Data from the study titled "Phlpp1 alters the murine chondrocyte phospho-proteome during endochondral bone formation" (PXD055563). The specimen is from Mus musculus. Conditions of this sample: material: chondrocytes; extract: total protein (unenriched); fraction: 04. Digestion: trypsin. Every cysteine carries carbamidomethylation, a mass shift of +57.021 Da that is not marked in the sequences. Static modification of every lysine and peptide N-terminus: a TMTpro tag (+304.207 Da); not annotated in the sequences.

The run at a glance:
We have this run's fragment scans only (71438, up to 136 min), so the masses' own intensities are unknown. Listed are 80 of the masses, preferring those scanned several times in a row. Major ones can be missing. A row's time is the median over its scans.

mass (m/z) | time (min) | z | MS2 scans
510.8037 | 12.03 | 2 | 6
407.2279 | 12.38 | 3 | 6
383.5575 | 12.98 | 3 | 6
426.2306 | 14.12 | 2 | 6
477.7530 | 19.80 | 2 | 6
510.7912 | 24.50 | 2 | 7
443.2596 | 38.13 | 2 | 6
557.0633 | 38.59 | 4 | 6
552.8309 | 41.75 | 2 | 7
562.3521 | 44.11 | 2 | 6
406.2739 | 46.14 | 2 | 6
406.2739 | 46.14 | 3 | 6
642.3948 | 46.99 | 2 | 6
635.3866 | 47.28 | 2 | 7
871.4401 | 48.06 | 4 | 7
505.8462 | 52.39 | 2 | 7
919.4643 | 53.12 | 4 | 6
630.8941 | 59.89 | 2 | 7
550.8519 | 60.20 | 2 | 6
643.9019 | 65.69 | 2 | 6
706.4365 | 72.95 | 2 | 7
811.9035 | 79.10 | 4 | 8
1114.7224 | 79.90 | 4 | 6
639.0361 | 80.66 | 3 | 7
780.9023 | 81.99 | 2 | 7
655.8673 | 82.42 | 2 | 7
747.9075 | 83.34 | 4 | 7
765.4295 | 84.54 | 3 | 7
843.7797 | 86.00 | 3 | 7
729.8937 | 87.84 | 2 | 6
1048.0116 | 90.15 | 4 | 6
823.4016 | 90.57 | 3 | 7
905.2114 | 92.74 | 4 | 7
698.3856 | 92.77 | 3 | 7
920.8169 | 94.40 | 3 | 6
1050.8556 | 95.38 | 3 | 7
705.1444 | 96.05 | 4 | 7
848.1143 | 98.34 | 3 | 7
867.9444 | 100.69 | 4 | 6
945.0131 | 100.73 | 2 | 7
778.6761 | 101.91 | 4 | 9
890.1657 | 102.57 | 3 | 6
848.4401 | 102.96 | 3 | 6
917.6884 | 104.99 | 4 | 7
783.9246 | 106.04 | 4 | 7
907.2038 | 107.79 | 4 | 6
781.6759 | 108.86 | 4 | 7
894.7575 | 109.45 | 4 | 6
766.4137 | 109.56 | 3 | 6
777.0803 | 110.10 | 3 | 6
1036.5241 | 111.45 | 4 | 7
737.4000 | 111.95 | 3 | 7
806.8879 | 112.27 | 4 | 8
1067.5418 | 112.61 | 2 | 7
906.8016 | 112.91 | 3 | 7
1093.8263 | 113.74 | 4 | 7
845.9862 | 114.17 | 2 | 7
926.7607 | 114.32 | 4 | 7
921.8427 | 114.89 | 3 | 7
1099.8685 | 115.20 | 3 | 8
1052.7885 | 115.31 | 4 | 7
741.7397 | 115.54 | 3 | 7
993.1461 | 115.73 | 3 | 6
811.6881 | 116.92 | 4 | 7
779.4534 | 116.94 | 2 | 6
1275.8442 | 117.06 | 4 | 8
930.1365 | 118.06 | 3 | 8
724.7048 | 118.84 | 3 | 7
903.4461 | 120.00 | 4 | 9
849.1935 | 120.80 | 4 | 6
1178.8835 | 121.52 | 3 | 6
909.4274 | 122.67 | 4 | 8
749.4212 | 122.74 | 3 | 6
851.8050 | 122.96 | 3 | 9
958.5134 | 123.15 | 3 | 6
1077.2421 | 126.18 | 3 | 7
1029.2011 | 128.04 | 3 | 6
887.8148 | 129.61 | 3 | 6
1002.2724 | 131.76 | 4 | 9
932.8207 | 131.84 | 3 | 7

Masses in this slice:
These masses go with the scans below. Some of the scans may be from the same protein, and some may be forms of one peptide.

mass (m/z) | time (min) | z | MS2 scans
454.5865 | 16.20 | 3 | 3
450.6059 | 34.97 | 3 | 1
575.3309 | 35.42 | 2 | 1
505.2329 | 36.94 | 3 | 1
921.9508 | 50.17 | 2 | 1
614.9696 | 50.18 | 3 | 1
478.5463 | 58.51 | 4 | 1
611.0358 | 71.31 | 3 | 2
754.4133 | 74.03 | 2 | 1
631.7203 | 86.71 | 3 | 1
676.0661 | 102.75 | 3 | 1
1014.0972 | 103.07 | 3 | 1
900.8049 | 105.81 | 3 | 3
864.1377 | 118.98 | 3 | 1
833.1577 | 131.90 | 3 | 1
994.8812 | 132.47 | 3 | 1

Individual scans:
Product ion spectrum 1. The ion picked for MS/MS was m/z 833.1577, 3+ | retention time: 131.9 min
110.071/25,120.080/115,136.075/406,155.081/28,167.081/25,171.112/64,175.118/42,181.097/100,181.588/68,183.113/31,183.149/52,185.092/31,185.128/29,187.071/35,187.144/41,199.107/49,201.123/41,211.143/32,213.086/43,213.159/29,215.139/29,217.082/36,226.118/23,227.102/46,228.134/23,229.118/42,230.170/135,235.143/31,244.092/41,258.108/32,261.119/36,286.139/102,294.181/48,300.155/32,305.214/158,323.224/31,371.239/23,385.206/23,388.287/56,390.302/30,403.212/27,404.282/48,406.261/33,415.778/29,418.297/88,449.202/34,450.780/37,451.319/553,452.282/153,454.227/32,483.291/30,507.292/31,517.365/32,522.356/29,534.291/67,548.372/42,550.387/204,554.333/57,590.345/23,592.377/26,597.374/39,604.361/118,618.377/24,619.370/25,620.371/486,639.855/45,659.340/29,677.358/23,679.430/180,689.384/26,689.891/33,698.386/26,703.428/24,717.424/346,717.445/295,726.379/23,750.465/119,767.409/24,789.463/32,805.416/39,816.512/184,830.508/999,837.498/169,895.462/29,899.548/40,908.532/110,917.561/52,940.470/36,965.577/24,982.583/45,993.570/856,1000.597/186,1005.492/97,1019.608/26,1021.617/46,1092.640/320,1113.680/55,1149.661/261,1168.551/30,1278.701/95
Fragment assignments: 451.319 y1+, 550.387 y2+, 679.430 y3+, 750.465 y4+, 837.498 y5+, 908.532 y6+, 1021.617 y7+, 452.282 b1+, 620.371 b3+, 717.424 b4+, 830.508 b5+, 993.570 b6+, 1092.640 b7+, 1149.661 b8+, 1278.701 b9+, 592.377 a3+, 965.577 a6+, 183.149 internal PL-CO, 185.128 internal LA, 187.071 internal GE, 201.123 internal EV-CO, 211.143 internal PL, 213.159 internal VL, 229.118 internal EV, 286.139 internal VGE, 300.155 internal AEV, 385.206 internal VGEV, 449.202 internal YVGE, 659.340 internal PLYVGE, 120.080 F immonium, 136.075 Y immonium, 305.214 tag ion
Top candidate: FPAPLYVGEVVLASAEVK
Reliability: 99%

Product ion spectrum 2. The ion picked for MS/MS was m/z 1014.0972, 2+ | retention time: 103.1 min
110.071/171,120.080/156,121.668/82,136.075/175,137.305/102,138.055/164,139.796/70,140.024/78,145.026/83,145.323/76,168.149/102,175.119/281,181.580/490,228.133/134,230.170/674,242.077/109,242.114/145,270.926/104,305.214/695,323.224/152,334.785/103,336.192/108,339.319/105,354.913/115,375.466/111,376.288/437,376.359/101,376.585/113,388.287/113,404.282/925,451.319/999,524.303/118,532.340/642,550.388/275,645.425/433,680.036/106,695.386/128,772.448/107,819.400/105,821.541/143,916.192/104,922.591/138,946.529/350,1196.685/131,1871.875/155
Fragment assignments: 451.319 y1+, 550.388 y2+, 821.541 y5+, 922.591 y6+, 404.282 b1+, 532.340 b2+, 645.425 b3+, 946.529 b5+, 376.288 a1+, 305.214 tag ion
Top candidate: VQLWDSATGTLVK with an M+1 precursor
Reliability: 99%

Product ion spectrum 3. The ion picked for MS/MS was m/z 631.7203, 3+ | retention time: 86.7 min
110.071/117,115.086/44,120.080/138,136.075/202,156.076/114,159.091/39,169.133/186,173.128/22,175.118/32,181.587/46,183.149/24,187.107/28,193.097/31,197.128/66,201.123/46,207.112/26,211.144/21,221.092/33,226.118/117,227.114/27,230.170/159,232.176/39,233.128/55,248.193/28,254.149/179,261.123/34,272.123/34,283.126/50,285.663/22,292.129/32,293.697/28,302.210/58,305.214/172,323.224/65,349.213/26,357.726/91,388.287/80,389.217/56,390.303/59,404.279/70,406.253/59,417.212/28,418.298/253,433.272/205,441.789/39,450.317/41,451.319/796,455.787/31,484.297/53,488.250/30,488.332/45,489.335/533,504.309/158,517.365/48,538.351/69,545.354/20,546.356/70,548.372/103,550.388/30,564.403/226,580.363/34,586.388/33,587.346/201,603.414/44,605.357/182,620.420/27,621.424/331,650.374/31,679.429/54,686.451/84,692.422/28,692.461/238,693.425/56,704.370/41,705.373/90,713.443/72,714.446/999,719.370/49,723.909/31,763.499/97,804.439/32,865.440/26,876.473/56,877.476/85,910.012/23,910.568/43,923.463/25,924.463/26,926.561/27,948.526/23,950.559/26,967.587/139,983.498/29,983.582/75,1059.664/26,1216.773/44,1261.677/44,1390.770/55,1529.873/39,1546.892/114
Fragment assignments: 451.319 y1+, 564.403 y2+, 621.424 y3+, 692.461 y4+, 763.499 y5+, 926.561 y6+, 983.582 y7+, 418.298 b1+, 489.335 b2+, 586.388 b3+, 714.446 b4+, 910.568 b6+, 967.587 b7+, 603.414 y3-H2O+, 950.559 b7-NH3+, 390.303 a1+, 686.451 a4+, 169.133 internal PV-CO, 193.097 internal GY-CO, 197.128 internal PV, 221.092 internal GY, 226.118 internal PQ, 254.149 internal PVG, 292.129 internal GYA, 417.212 internal PVGY, 488.250 internal PVGYA, 136.075 Y immonium, 305.214 tag ion
Top candidate: IAPQPVGYAAGLK
Reliability: 99%

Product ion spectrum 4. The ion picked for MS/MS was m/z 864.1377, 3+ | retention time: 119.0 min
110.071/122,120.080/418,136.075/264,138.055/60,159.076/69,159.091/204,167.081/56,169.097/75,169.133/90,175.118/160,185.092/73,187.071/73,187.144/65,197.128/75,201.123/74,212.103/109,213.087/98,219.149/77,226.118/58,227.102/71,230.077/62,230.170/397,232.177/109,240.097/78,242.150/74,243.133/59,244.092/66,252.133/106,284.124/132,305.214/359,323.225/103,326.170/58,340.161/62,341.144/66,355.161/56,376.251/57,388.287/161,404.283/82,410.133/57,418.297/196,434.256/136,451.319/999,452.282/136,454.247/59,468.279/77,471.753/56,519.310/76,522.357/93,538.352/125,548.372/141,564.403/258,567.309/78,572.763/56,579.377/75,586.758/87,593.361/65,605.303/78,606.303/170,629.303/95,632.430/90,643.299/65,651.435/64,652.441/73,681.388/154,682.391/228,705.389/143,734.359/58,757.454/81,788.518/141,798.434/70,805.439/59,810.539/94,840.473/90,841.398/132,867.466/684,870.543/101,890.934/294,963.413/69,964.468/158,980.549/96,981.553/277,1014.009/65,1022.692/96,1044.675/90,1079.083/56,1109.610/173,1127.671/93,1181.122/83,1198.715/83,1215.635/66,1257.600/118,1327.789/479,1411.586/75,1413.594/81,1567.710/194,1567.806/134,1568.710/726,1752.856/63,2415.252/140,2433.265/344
Fragment assignments: 451.319 y1+, 564.403 y2+, 810.539 y4+, 1022.692 y6+, 1327.789 y9+, 1079.083 y17++, 434.256 b1+, 606.303 b3+, 734.359 b4+, 1568.710 b12+, 120.080 F immonium, 305.214 tag ion
Top candidate: EGDQTSNNIPADIVFVLK, carrying a sodium ion in place of a proton (+21.982 Da) at an undetermined site
Reliability: 40%
Other possibilities: another sequence or form (60%)

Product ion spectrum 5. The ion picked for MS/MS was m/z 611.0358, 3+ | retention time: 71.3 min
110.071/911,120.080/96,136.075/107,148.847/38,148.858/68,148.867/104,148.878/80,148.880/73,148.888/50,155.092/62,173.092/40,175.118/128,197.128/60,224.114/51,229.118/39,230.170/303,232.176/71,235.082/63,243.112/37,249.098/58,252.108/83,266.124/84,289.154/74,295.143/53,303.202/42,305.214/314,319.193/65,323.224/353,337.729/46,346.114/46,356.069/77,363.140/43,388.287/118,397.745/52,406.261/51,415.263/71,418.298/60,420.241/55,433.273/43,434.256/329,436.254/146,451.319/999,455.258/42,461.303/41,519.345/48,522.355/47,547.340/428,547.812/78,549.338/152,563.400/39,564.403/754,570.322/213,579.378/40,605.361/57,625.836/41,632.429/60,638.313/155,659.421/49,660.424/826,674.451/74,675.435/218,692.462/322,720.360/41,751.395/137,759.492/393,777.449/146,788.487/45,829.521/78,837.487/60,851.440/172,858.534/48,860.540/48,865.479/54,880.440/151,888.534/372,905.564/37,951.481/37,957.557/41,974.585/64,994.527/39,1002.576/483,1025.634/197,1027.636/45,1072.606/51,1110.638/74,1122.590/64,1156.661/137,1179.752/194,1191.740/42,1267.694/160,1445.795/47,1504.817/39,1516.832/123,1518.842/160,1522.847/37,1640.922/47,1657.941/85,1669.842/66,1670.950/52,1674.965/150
Fragment assignments: 451.319 y1+, 564.403 y2+, 692.462 y3+, 829.521 y4+, 415.263 y4++, 1072.606 y6+, 434.256 b1+, 547.340 b2+, 660.424 b3+, 759.492 b4+, 888.534 b5+, 1002.576 b6+, 570.322 b7++, 1267.694 b8+, 674.451 y3-H2O+, 675.435 y3-NH3+, 625.836 b8-NH3++, 406.261 a1+, 519.345 a2+, 632.429 a3+, 860.540 a5+, 974.585 a6+, 605.361 precursor-NH3+++, 224.114 internal NH-CO, 229.118 internal VE, 252.108 internal NH, 266.124 internal HQ, 110.071 H immonium, 305.214 tag ion
Top candidate: ELLVENHQLK
Reliability: 99%

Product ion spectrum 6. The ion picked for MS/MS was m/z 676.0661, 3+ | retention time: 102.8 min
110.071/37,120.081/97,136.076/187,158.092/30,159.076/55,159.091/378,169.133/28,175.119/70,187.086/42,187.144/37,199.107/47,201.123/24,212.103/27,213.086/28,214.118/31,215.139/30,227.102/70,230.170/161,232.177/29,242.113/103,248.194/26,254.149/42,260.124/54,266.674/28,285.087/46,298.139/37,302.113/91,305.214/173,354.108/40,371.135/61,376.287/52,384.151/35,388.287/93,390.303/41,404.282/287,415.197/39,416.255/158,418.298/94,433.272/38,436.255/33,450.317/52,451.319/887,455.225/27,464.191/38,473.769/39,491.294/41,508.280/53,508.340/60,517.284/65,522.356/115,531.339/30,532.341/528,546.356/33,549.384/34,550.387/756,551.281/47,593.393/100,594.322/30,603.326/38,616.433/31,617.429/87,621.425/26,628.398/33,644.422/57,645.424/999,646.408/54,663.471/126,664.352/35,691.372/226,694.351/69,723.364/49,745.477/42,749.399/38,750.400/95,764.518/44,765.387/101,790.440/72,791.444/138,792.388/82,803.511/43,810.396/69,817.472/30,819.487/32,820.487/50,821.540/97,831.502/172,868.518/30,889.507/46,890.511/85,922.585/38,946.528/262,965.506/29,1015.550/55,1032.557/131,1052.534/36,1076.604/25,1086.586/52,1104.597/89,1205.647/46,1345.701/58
Fragment assignments: 451.319 y1+, 550.387 y2+, 663.471 y3+, 764.518 y4+, 821.540 y5+, 922.585 y6+, 404.282 b1+, 532.341 b2+, 645.424 b3+, 831.502 b4+, 946.528 b5+, 1104.597 b7+, 1205.647 b8+, 628.398 b3-NH3+, 1015.550 b6-H2O+, 1086.586 b7-H2O+, 1345.701 b10-H2O+, 376.287 a1+, 617.429 a3+, 803.511 a4+, 1076.604 a7+, 159.076 internal SA, 187.144 internal TL-CO, 215.139 internal TL, 242.113 internal SAT-H2O, 260.124 internal SAT, 302.113 internal WD, 415.197 internal LWD, 159.091 W immonium, 305.214 tag ion
Top candidate: VQLWDSATGTLVK
Reliability: 99%
Apparently also in the isolation window: MDATSYSSIASEFGVR [z=3] - 175.119 y1+, 551.281 b2+, 694.351 y6+, 723.364 b4+, 765.387 y7+, 810.396 b5+, 965.506 y9+, 1052.534 y10+

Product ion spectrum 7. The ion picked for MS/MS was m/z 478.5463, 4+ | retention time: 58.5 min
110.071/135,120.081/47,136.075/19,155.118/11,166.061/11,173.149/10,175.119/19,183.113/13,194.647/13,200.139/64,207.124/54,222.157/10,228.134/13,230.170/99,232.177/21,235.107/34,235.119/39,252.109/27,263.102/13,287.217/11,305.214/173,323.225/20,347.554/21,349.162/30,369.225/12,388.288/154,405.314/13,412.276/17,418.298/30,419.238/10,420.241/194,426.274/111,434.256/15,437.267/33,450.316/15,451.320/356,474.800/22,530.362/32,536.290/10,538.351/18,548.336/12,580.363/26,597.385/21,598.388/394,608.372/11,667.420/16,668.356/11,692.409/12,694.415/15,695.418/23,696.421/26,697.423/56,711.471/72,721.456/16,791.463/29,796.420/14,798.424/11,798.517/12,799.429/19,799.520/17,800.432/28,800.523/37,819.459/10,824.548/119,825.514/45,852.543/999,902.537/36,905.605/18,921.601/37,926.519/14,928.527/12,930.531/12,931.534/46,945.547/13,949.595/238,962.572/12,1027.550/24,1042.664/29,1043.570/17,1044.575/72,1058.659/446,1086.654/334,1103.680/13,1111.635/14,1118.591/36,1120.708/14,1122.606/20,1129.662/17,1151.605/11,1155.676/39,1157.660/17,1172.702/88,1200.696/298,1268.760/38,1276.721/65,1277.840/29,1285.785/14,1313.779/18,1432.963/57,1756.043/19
Fragment assignments: 451.320 y1+, 598.388 y2+, 711.471 y3+, 825.514 y4+, 962.572 y5+, 420.241 b1+, 852.543 b2+, 949.595 b3+, 1086.654 b4+, 1200.696 b5+, 1313.779 b6+, 945.547 y5-NH3+, 824.548 a2+, 921.601 a3+, 1058.659 a4+, 1172.702 a5+, 1285.785 a6+, 200.139 internal NI-CO, 207.124 internal PH-CO, 228.134 internal NI, 235.119 internal PH, 252.109 internal HN, 349.162 internal PHN, 530.362 internal KP, 667.420 internal KPH, 110.071 H immonium, 120.081 F immonium, 305.214 tag ion
Top candidate: DKPHNIFK
Reliability: 99%

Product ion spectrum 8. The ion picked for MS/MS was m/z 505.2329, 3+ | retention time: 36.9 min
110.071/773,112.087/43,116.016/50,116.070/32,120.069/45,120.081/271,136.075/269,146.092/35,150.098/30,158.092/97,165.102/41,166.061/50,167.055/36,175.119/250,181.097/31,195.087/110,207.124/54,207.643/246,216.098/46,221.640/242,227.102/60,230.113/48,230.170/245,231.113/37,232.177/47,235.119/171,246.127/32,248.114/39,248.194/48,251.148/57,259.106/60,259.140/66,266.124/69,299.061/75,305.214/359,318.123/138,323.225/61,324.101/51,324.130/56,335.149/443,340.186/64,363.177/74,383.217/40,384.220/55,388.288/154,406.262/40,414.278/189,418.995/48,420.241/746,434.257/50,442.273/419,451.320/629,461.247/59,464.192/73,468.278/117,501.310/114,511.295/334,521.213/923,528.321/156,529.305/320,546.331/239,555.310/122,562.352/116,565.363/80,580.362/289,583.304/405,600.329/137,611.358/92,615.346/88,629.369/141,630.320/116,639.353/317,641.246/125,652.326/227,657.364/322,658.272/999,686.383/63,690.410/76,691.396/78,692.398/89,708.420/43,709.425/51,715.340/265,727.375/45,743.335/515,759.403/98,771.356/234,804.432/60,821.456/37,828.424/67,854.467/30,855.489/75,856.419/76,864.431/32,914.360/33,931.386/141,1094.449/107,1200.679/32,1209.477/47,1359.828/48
Fragment assignments: 175.119 y1+, 335.149 y2+, 464.192 y3+, 521.213 y4+, 658.272 y5+, 771.356 y6+, 931.386 y7+, 1094.449 y8+, 420.241 b1+, 583.304 b2+, 743.335 b3+, 856.419 b4+, 158.092 y1-NH3+, 318.123 y2-NH3+, 641.246 y5-NH3+, 914.360 y7-NH3+, 555.310 a2+, 715.340 a3+, 828.424 a4+, 195.087 internal HG, 324.101 internal YC, 324.130 internal HGE, 110.071 H immonium, 112.087 R-NH3 immonium, 136.075 Y immonium, 305.214 tag ion
Top candidate: DYCIHGECR
Reliability: 99%
Apparently also in the isolation window: HSQFQEK [z=3] - 451.320 y1+, 529.305 b2+, 580.362 y2+, 657.364 b3+, 708.420 y3+, 804.432 b4+, 855.489 y4+

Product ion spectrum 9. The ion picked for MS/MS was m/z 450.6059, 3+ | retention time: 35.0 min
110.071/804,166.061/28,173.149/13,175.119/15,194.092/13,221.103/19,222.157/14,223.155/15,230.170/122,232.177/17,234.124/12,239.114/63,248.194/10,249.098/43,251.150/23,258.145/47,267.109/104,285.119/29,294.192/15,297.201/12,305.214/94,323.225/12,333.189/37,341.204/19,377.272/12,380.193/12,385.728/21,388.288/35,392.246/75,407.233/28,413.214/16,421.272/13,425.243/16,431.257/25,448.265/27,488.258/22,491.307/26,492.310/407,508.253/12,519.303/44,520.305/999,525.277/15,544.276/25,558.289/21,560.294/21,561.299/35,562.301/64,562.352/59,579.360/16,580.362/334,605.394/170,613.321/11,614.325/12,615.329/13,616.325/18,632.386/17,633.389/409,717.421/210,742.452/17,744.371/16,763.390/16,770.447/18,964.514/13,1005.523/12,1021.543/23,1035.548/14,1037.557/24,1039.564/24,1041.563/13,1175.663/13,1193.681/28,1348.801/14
Fragment assignments: 580.362 y2+, 717.421 y3+, 392.246 b1+, 520.305 b3+, 633.389 b4+, 770.447 b5+, 385.728 b5++, 562.352 y2-H2O+, 431.257 b2-H2O+, 421.272 a2+, 492.310 a3+, 605.394 a4+, 742.452 a5+, 223.155 internal IH-CO, 239.114 internal HE-CO, 249.098 internal HE-H2O, 251.150 internal IH, 267.109 internal HE, 380.193 internal IHE, 110.071 H immonium, 305.214 tag ion
Top candidate: SGAIHEK
Reliability: 90%

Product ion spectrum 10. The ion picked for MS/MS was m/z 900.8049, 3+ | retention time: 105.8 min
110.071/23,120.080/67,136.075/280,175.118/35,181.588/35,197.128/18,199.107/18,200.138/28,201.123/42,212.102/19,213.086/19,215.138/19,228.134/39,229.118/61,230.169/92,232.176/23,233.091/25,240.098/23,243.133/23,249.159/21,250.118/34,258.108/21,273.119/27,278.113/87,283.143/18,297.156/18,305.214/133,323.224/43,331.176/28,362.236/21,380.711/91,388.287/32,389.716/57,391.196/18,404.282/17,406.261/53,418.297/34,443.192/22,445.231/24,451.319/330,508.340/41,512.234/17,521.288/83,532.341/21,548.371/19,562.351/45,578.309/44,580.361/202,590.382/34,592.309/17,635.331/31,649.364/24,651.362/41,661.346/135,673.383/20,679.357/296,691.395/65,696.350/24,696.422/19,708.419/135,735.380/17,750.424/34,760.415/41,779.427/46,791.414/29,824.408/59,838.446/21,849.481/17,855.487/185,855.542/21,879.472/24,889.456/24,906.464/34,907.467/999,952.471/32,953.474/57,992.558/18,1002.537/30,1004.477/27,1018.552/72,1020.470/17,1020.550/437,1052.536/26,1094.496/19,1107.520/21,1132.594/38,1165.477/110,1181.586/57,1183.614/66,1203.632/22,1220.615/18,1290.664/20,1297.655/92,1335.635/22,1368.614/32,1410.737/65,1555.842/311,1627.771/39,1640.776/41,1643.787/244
Fragment assignments: 451.319 y1+, 580.361 y2+, 708.419 y3+, 855.487 y4+, 1018.552 y5+, 1132.594 y6+, 1203.632 y7+, 1290.664 y8+, 406.261 b1+, 521.288 b2+, 578.309 b3+, 679.357 b4+, 907.467 b6+, 1020.550 b7+, 1183.614 b8+, 1297.655 b9+, 1410.737 b10+, 562.351 y2-H2O+, 691.395 y3-NH3+, 953.474 y13-NH3++, 661.346 b4-H2O+, 760.415 b5-H2O+, 889.456 b6-H2O+, 1002.537 b7-H2O+, 651.362 a4+, 879.472 a6+, 992.558 a7+, 200.138 internal NL-CO, 201.123 internal TV, 215.138 internal EI-CO, 228.134 internal NL, 229.118 internal VE, 240.098 internal QE-H2O, 243.133 internal EI, 250.118 internal YN-CO, 258.108 internal QE, 273.119 internal SAN, 278.113 internal YN, 391.196 internal IYN, 120.080 F immonium, 136.075 Y immonium, 305.214 tag ion
Top candidate: TDGTVEIYNLSANYFQEK
Reliability: 99%

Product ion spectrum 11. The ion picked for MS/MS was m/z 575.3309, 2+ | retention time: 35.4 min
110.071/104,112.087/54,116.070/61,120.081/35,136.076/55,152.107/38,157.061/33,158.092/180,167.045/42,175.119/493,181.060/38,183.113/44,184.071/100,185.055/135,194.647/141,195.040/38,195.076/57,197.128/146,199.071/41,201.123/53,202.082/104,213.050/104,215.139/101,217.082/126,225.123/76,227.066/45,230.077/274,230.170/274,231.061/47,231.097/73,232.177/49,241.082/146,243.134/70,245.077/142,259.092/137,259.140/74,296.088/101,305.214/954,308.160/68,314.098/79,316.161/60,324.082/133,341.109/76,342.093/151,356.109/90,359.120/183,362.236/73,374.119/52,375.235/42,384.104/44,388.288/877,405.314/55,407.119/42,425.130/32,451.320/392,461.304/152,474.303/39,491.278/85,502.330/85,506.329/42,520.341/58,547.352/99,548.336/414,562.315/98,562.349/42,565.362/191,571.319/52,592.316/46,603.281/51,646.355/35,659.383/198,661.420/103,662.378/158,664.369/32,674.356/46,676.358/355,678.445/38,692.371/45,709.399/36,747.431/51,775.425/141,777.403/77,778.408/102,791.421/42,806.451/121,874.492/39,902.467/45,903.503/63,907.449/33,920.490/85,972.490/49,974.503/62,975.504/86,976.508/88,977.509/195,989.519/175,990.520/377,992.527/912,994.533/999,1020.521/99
Fragment assignments: 175.119 y1+, 375.235 y3+, 474.303 y4+, 659.383 y6+, 362.236 b1+, 491.278 b2+, 562.315 b3+, 676.358 b4+, 775.425 b5+, 874.492 b6+, 158.092 y1-NH3+, 259.140 y2-NH3+, 571.319 y5-NH3+, 747.431 a5+, 112.087 R-NH3 immonium, 305.214 tag ion
Top candidate: GEANVVTR
Reliability: 90%

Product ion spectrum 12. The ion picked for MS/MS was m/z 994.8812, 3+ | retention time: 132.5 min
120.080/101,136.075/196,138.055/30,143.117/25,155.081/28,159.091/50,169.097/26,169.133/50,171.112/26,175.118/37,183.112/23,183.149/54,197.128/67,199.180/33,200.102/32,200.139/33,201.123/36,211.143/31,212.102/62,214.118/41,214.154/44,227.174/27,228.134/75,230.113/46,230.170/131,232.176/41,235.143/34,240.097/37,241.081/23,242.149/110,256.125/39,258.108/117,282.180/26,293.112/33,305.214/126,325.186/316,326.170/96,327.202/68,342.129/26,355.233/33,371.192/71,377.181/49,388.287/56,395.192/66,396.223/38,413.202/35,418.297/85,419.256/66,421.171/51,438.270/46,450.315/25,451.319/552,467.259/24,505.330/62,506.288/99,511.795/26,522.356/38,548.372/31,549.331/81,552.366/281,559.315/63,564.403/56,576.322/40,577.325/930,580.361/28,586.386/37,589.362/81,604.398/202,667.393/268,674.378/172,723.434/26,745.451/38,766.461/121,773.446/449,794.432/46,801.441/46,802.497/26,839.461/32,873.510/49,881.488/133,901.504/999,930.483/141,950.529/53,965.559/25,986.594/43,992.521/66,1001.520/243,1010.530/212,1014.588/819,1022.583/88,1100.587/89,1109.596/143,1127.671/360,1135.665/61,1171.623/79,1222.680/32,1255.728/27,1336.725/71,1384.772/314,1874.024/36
Fragment assignments: 451.319 y1+, 552.366 y2+, 667.393 y3+, 766.461 y4+, 881.488 y5+, 1010.530 y6+, 1109.596 y7+, 1222.680 y8+, 1336.725 y9+, 419.256 b1+, 506.288 b2+, 577.325 b3+, 674.378 b4+, 773.446 b5+, 901.504 b6+, 1014.588 b7+, 1127.671 b8+, 1255.728 b9+, 1384.772 b10+, 1874.024 b14+, 992.521 y6-H2O+, 559.315 b3-H2O+, 549.331 a3+, 745.451 a5+, 873.510 a6+, 986.594 a7+, 169.097 internal AP, 169.133 internal PV-CO, 197.128 internal PV, 199.180 internal IL-CO, 200.139 internal VQ-CO, 214.118 internal VN, 214.154 internal QI-CO, 227.174 internal IL, 228.134 internal VQ, 230.113 internal QE-CO, 240.097 internal QE-H2O, 242.149 internal QI, 258.108 internal QE, 293.112 internal EY, 325.186 internal PVQ, 327.202 internal VNL, 355.233 internal QIL, 371.192 internal LQE, 377.181 internal YVN, 396.223 internal APVQ, 421.171 internal QEY, 438.270 internal PVQI, 136.075 Y immonium, 305.214 tag ion
Top candidate: NSAPVQILQEYVNLVEDVDTK
Reliability: 99%

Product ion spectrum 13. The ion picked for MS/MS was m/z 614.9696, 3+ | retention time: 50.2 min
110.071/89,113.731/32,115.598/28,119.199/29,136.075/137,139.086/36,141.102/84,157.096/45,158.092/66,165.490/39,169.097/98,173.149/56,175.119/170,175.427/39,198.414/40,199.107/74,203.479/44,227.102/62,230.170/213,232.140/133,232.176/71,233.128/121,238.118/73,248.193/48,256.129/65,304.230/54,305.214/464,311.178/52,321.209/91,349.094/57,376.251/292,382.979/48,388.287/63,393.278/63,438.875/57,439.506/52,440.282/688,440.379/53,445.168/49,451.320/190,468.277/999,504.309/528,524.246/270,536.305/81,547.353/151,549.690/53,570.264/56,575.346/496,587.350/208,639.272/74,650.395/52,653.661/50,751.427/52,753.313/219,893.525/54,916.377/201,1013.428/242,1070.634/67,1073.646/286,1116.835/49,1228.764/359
Fragment assignments: 175.119 y1+, 232.140 y2+, 524.246 y4+, 639.272 y5+, 753.313 y6+, 916.377 y7+, 1013.428 y8+, 376.251 b1+, 504.309 b2+, 575.346 b3+, 158.092 y1-NH3+, 547.353 a3+, 238.118 internal PAS-H2O, 256.129 internal PAS, 136.075 Y immonium, 305.214 tag ion
Top candidate: AQAPASPYNDYEGR
Reliability: 99%

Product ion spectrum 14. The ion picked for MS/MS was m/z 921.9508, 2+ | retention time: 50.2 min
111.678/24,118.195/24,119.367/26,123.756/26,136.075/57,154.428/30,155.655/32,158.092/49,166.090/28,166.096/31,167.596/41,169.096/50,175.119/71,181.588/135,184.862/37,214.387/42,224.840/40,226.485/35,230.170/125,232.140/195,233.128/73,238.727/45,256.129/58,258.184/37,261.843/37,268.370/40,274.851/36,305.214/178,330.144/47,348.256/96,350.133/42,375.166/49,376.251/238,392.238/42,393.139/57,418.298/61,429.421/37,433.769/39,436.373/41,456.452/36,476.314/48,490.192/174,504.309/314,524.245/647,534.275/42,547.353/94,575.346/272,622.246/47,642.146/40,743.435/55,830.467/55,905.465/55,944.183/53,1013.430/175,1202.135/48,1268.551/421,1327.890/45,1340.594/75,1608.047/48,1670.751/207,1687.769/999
The same neutral mass as scan 13, at another charge and at about the same time. Recurring here: scan 13's b1+, b2+, b3+, y1+, y2+, y4+ and y8+.
Fragment assignments: 175.119 y1+, 232.140 y2+, 524.245 y4+, 1013.430 y8+, 1268.551 y11+, 376.251 b1+, 504.309 b2+, 575.346 b3+, 743.435 b5+, 830.467 b6+, 158.092 y1-NH3+, 622.246 y5-NH3+, 348.256 a1+, 476.314 a2+, 547.353 a3+, 169.096 internal AP, 256.129 internal PAS, 350.133 internal YEG, 375.166 internal PYN, 393.139 internal YND, 490.192 internal PYND, 136.075 Y immonium, 305.214 tag ion
Top candidate: AQAPASPYNDYEGR
Reliability: 99%

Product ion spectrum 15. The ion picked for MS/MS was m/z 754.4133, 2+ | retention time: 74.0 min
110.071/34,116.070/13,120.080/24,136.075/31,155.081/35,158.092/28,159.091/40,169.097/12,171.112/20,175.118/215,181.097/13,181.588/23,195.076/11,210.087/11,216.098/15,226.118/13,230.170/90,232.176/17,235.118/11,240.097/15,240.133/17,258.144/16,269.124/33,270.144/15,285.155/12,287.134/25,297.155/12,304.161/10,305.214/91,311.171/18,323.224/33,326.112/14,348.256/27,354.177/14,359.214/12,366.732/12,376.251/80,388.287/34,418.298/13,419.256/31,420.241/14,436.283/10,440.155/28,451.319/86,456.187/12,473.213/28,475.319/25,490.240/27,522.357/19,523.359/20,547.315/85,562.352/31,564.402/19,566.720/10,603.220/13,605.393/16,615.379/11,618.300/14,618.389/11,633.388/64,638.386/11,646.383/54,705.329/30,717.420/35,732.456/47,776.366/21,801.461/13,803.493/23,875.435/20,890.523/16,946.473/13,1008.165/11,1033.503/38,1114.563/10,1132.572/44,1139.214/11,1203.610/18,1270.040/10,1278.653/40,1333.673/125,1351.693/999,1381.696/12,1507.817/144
Fragment assignments: 175.118 y1+, 304.161 y2+, 490.240 y3+, 618.300 y4+, 705.329 y5+, 776.366 y6+, 875.435 y7+, 946.473 y8+, 1033.503 y9+, 1132.572 y10+, 376.251 b1+, 475.319 b2+, 562.352 b3+, 633.388 b4+, 732.456 b5+, 803.493 b6+, 890.523 b7+, 158.092 y1-NH3+, 287.134 y2-NH3+, 473.213 y3-NH3+, 1114.563 y10-H2O+, 615.379 b4-H2O+, 348.256 a1+, 605.393 a4+, 1507.817 precursor+, 240.133 internal VSA-H2O, 258.144 internal VSA, 159.091 W immonium, 305.214 tag ion
Top candidate: AVSAVASQWER
Reliability: 99%

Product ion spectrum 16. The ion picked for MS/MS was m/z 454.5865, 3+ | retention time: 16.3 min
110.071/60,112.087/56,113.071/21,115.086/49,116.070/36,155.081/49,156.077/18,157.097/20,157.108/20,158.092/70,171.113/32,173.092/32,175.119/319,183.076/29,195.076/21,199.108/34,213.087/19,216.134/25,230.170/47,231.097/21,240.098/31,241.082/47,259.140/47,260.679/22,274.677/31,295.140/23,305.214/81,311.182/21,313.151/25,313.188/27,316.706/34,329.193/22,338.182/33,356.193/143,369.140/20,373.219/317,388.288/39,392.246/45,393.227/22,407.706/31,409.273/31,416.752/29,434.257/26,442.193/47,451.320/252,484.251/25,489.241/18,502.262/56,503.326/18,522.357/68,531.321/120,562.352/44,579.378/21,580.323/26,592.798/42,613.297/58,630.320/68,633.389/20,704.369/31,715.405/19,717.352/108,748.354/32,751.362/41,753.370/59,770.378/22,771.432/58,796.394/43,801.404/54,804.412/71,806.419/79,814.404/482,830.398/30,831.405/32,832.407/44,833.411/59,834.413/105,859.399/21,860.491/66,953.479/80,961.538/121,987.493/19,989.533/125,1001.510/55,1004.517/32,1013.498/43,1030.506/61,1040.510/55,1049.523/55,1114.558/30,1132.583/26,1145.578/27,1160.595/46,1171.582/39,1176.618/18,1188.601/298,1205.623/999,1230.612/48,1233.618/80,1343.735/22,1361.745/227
Fragment assignments: 175.119 y1+, 373.219 y3+, 502.262 y4+, 630.320 y5+, 717.352 y6+, 814.404 y7+, 407.706 y7++, 392.246 b1+, 274.677 b2++, 860.491 b5+, 989.533 b6+, 157.108 y1-H2O+, 158.092 y1-NH3+, 259.140 y2-NH3+, 356.193 y3-NH3+, 484.251 y4-H2O+, 613.297 y5-NH3+, 796.394 y7-H2O+, 953.479 y8-NH3+, 531.321 b2-NH3+, 715.405 b4-NH3+, 961.538 a6+, 1361.745 precursor+, 295.140 internal PSQ-H2O, 313.151 internal PSQ, 442.193 internal PSQE, 112.087 R-NH3 immonium, 305.214 tag ion
Top candidate: SRPSQEPTR
Reliability: 99%

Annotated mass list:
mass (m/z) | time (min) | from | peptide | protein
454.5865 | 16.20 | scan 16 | SRPSQEPTR | Dnajb1
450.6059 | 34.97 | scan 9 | SGAIHEK | Prrc1
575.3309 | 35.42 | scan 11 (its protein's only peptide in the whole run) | GEANVVTR | Protein C3orf33 homolog (Q8BN57) (rests on one peptide)
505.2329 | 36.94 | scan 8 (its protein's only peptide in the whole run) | DYCIHGECR | Hbegf (rests on one peptide)
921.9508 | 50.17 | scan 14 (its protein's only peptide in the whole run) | AQAPASPYNDYEGR | Gprc5a (rests on one peptide)
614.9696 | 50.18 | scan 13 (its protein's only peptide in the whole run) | AQAPASPYNDYEGR | Gprc5a (rests on one peptide)
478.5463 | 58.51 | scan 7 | DKPHNIFK | Dnajb1
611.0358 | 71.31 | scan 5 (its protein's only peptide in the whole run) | ELLVENHQLK | Optn (rests on one peptide)
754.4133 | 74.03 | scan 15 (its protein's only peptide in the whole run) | AVSAVASQWER | Osbpl1a (or a close relative) (rests on one peptide)
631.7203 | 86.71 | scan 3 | IAPQPVGYAAGLK | Prrc1
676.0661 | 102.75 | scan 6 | VQLWDSATGTLVK | Utp4
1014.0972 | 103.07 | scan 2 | VQLWDSATGTLVK with an M+1 precursor | Utp4
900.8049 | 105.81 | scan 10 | TDGTVEIYNLSANYFQEK | Utp4
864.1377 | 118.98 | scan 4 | EGDQTSNNIPADIVFVLK with a sodium ion in place of a proton (+21.982 Da); the site is not settled (only a guess) | Dnajb1, if the peptide is right
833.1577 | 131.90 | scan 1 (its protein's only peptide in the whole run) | FPAPLYVGEVVLASAEVK | Rpp14 (rests on one peptide)
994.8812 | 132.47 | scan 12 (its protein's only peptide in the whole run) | NSAPVQILQEYVNLVEDVDTK | Vipas39 (rests on one peptide)

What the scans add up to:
- Scans 2, 6 and 10: 2 peptides of U3 small nucleolar RNA-associated protein 4 homolog (Utp4, Q8R2N2). These scans cover residues 36-53 and 218-230 of its 686 residues.
- Scans 3 and 9: 2 peptides of Protein PRRC1 (Prrc1, Q3UPH1). These scans cover residues 293-305 and 317-323 of its 443 residues.
- Scans 7 and 16: 2 peptides of DnaJ homolog subfamily B member 1 (Dnajb1, Q9QYJ3). These scans cover residues 149-157 and 241-248 of its 340 residues. Scan 4 may belong here too.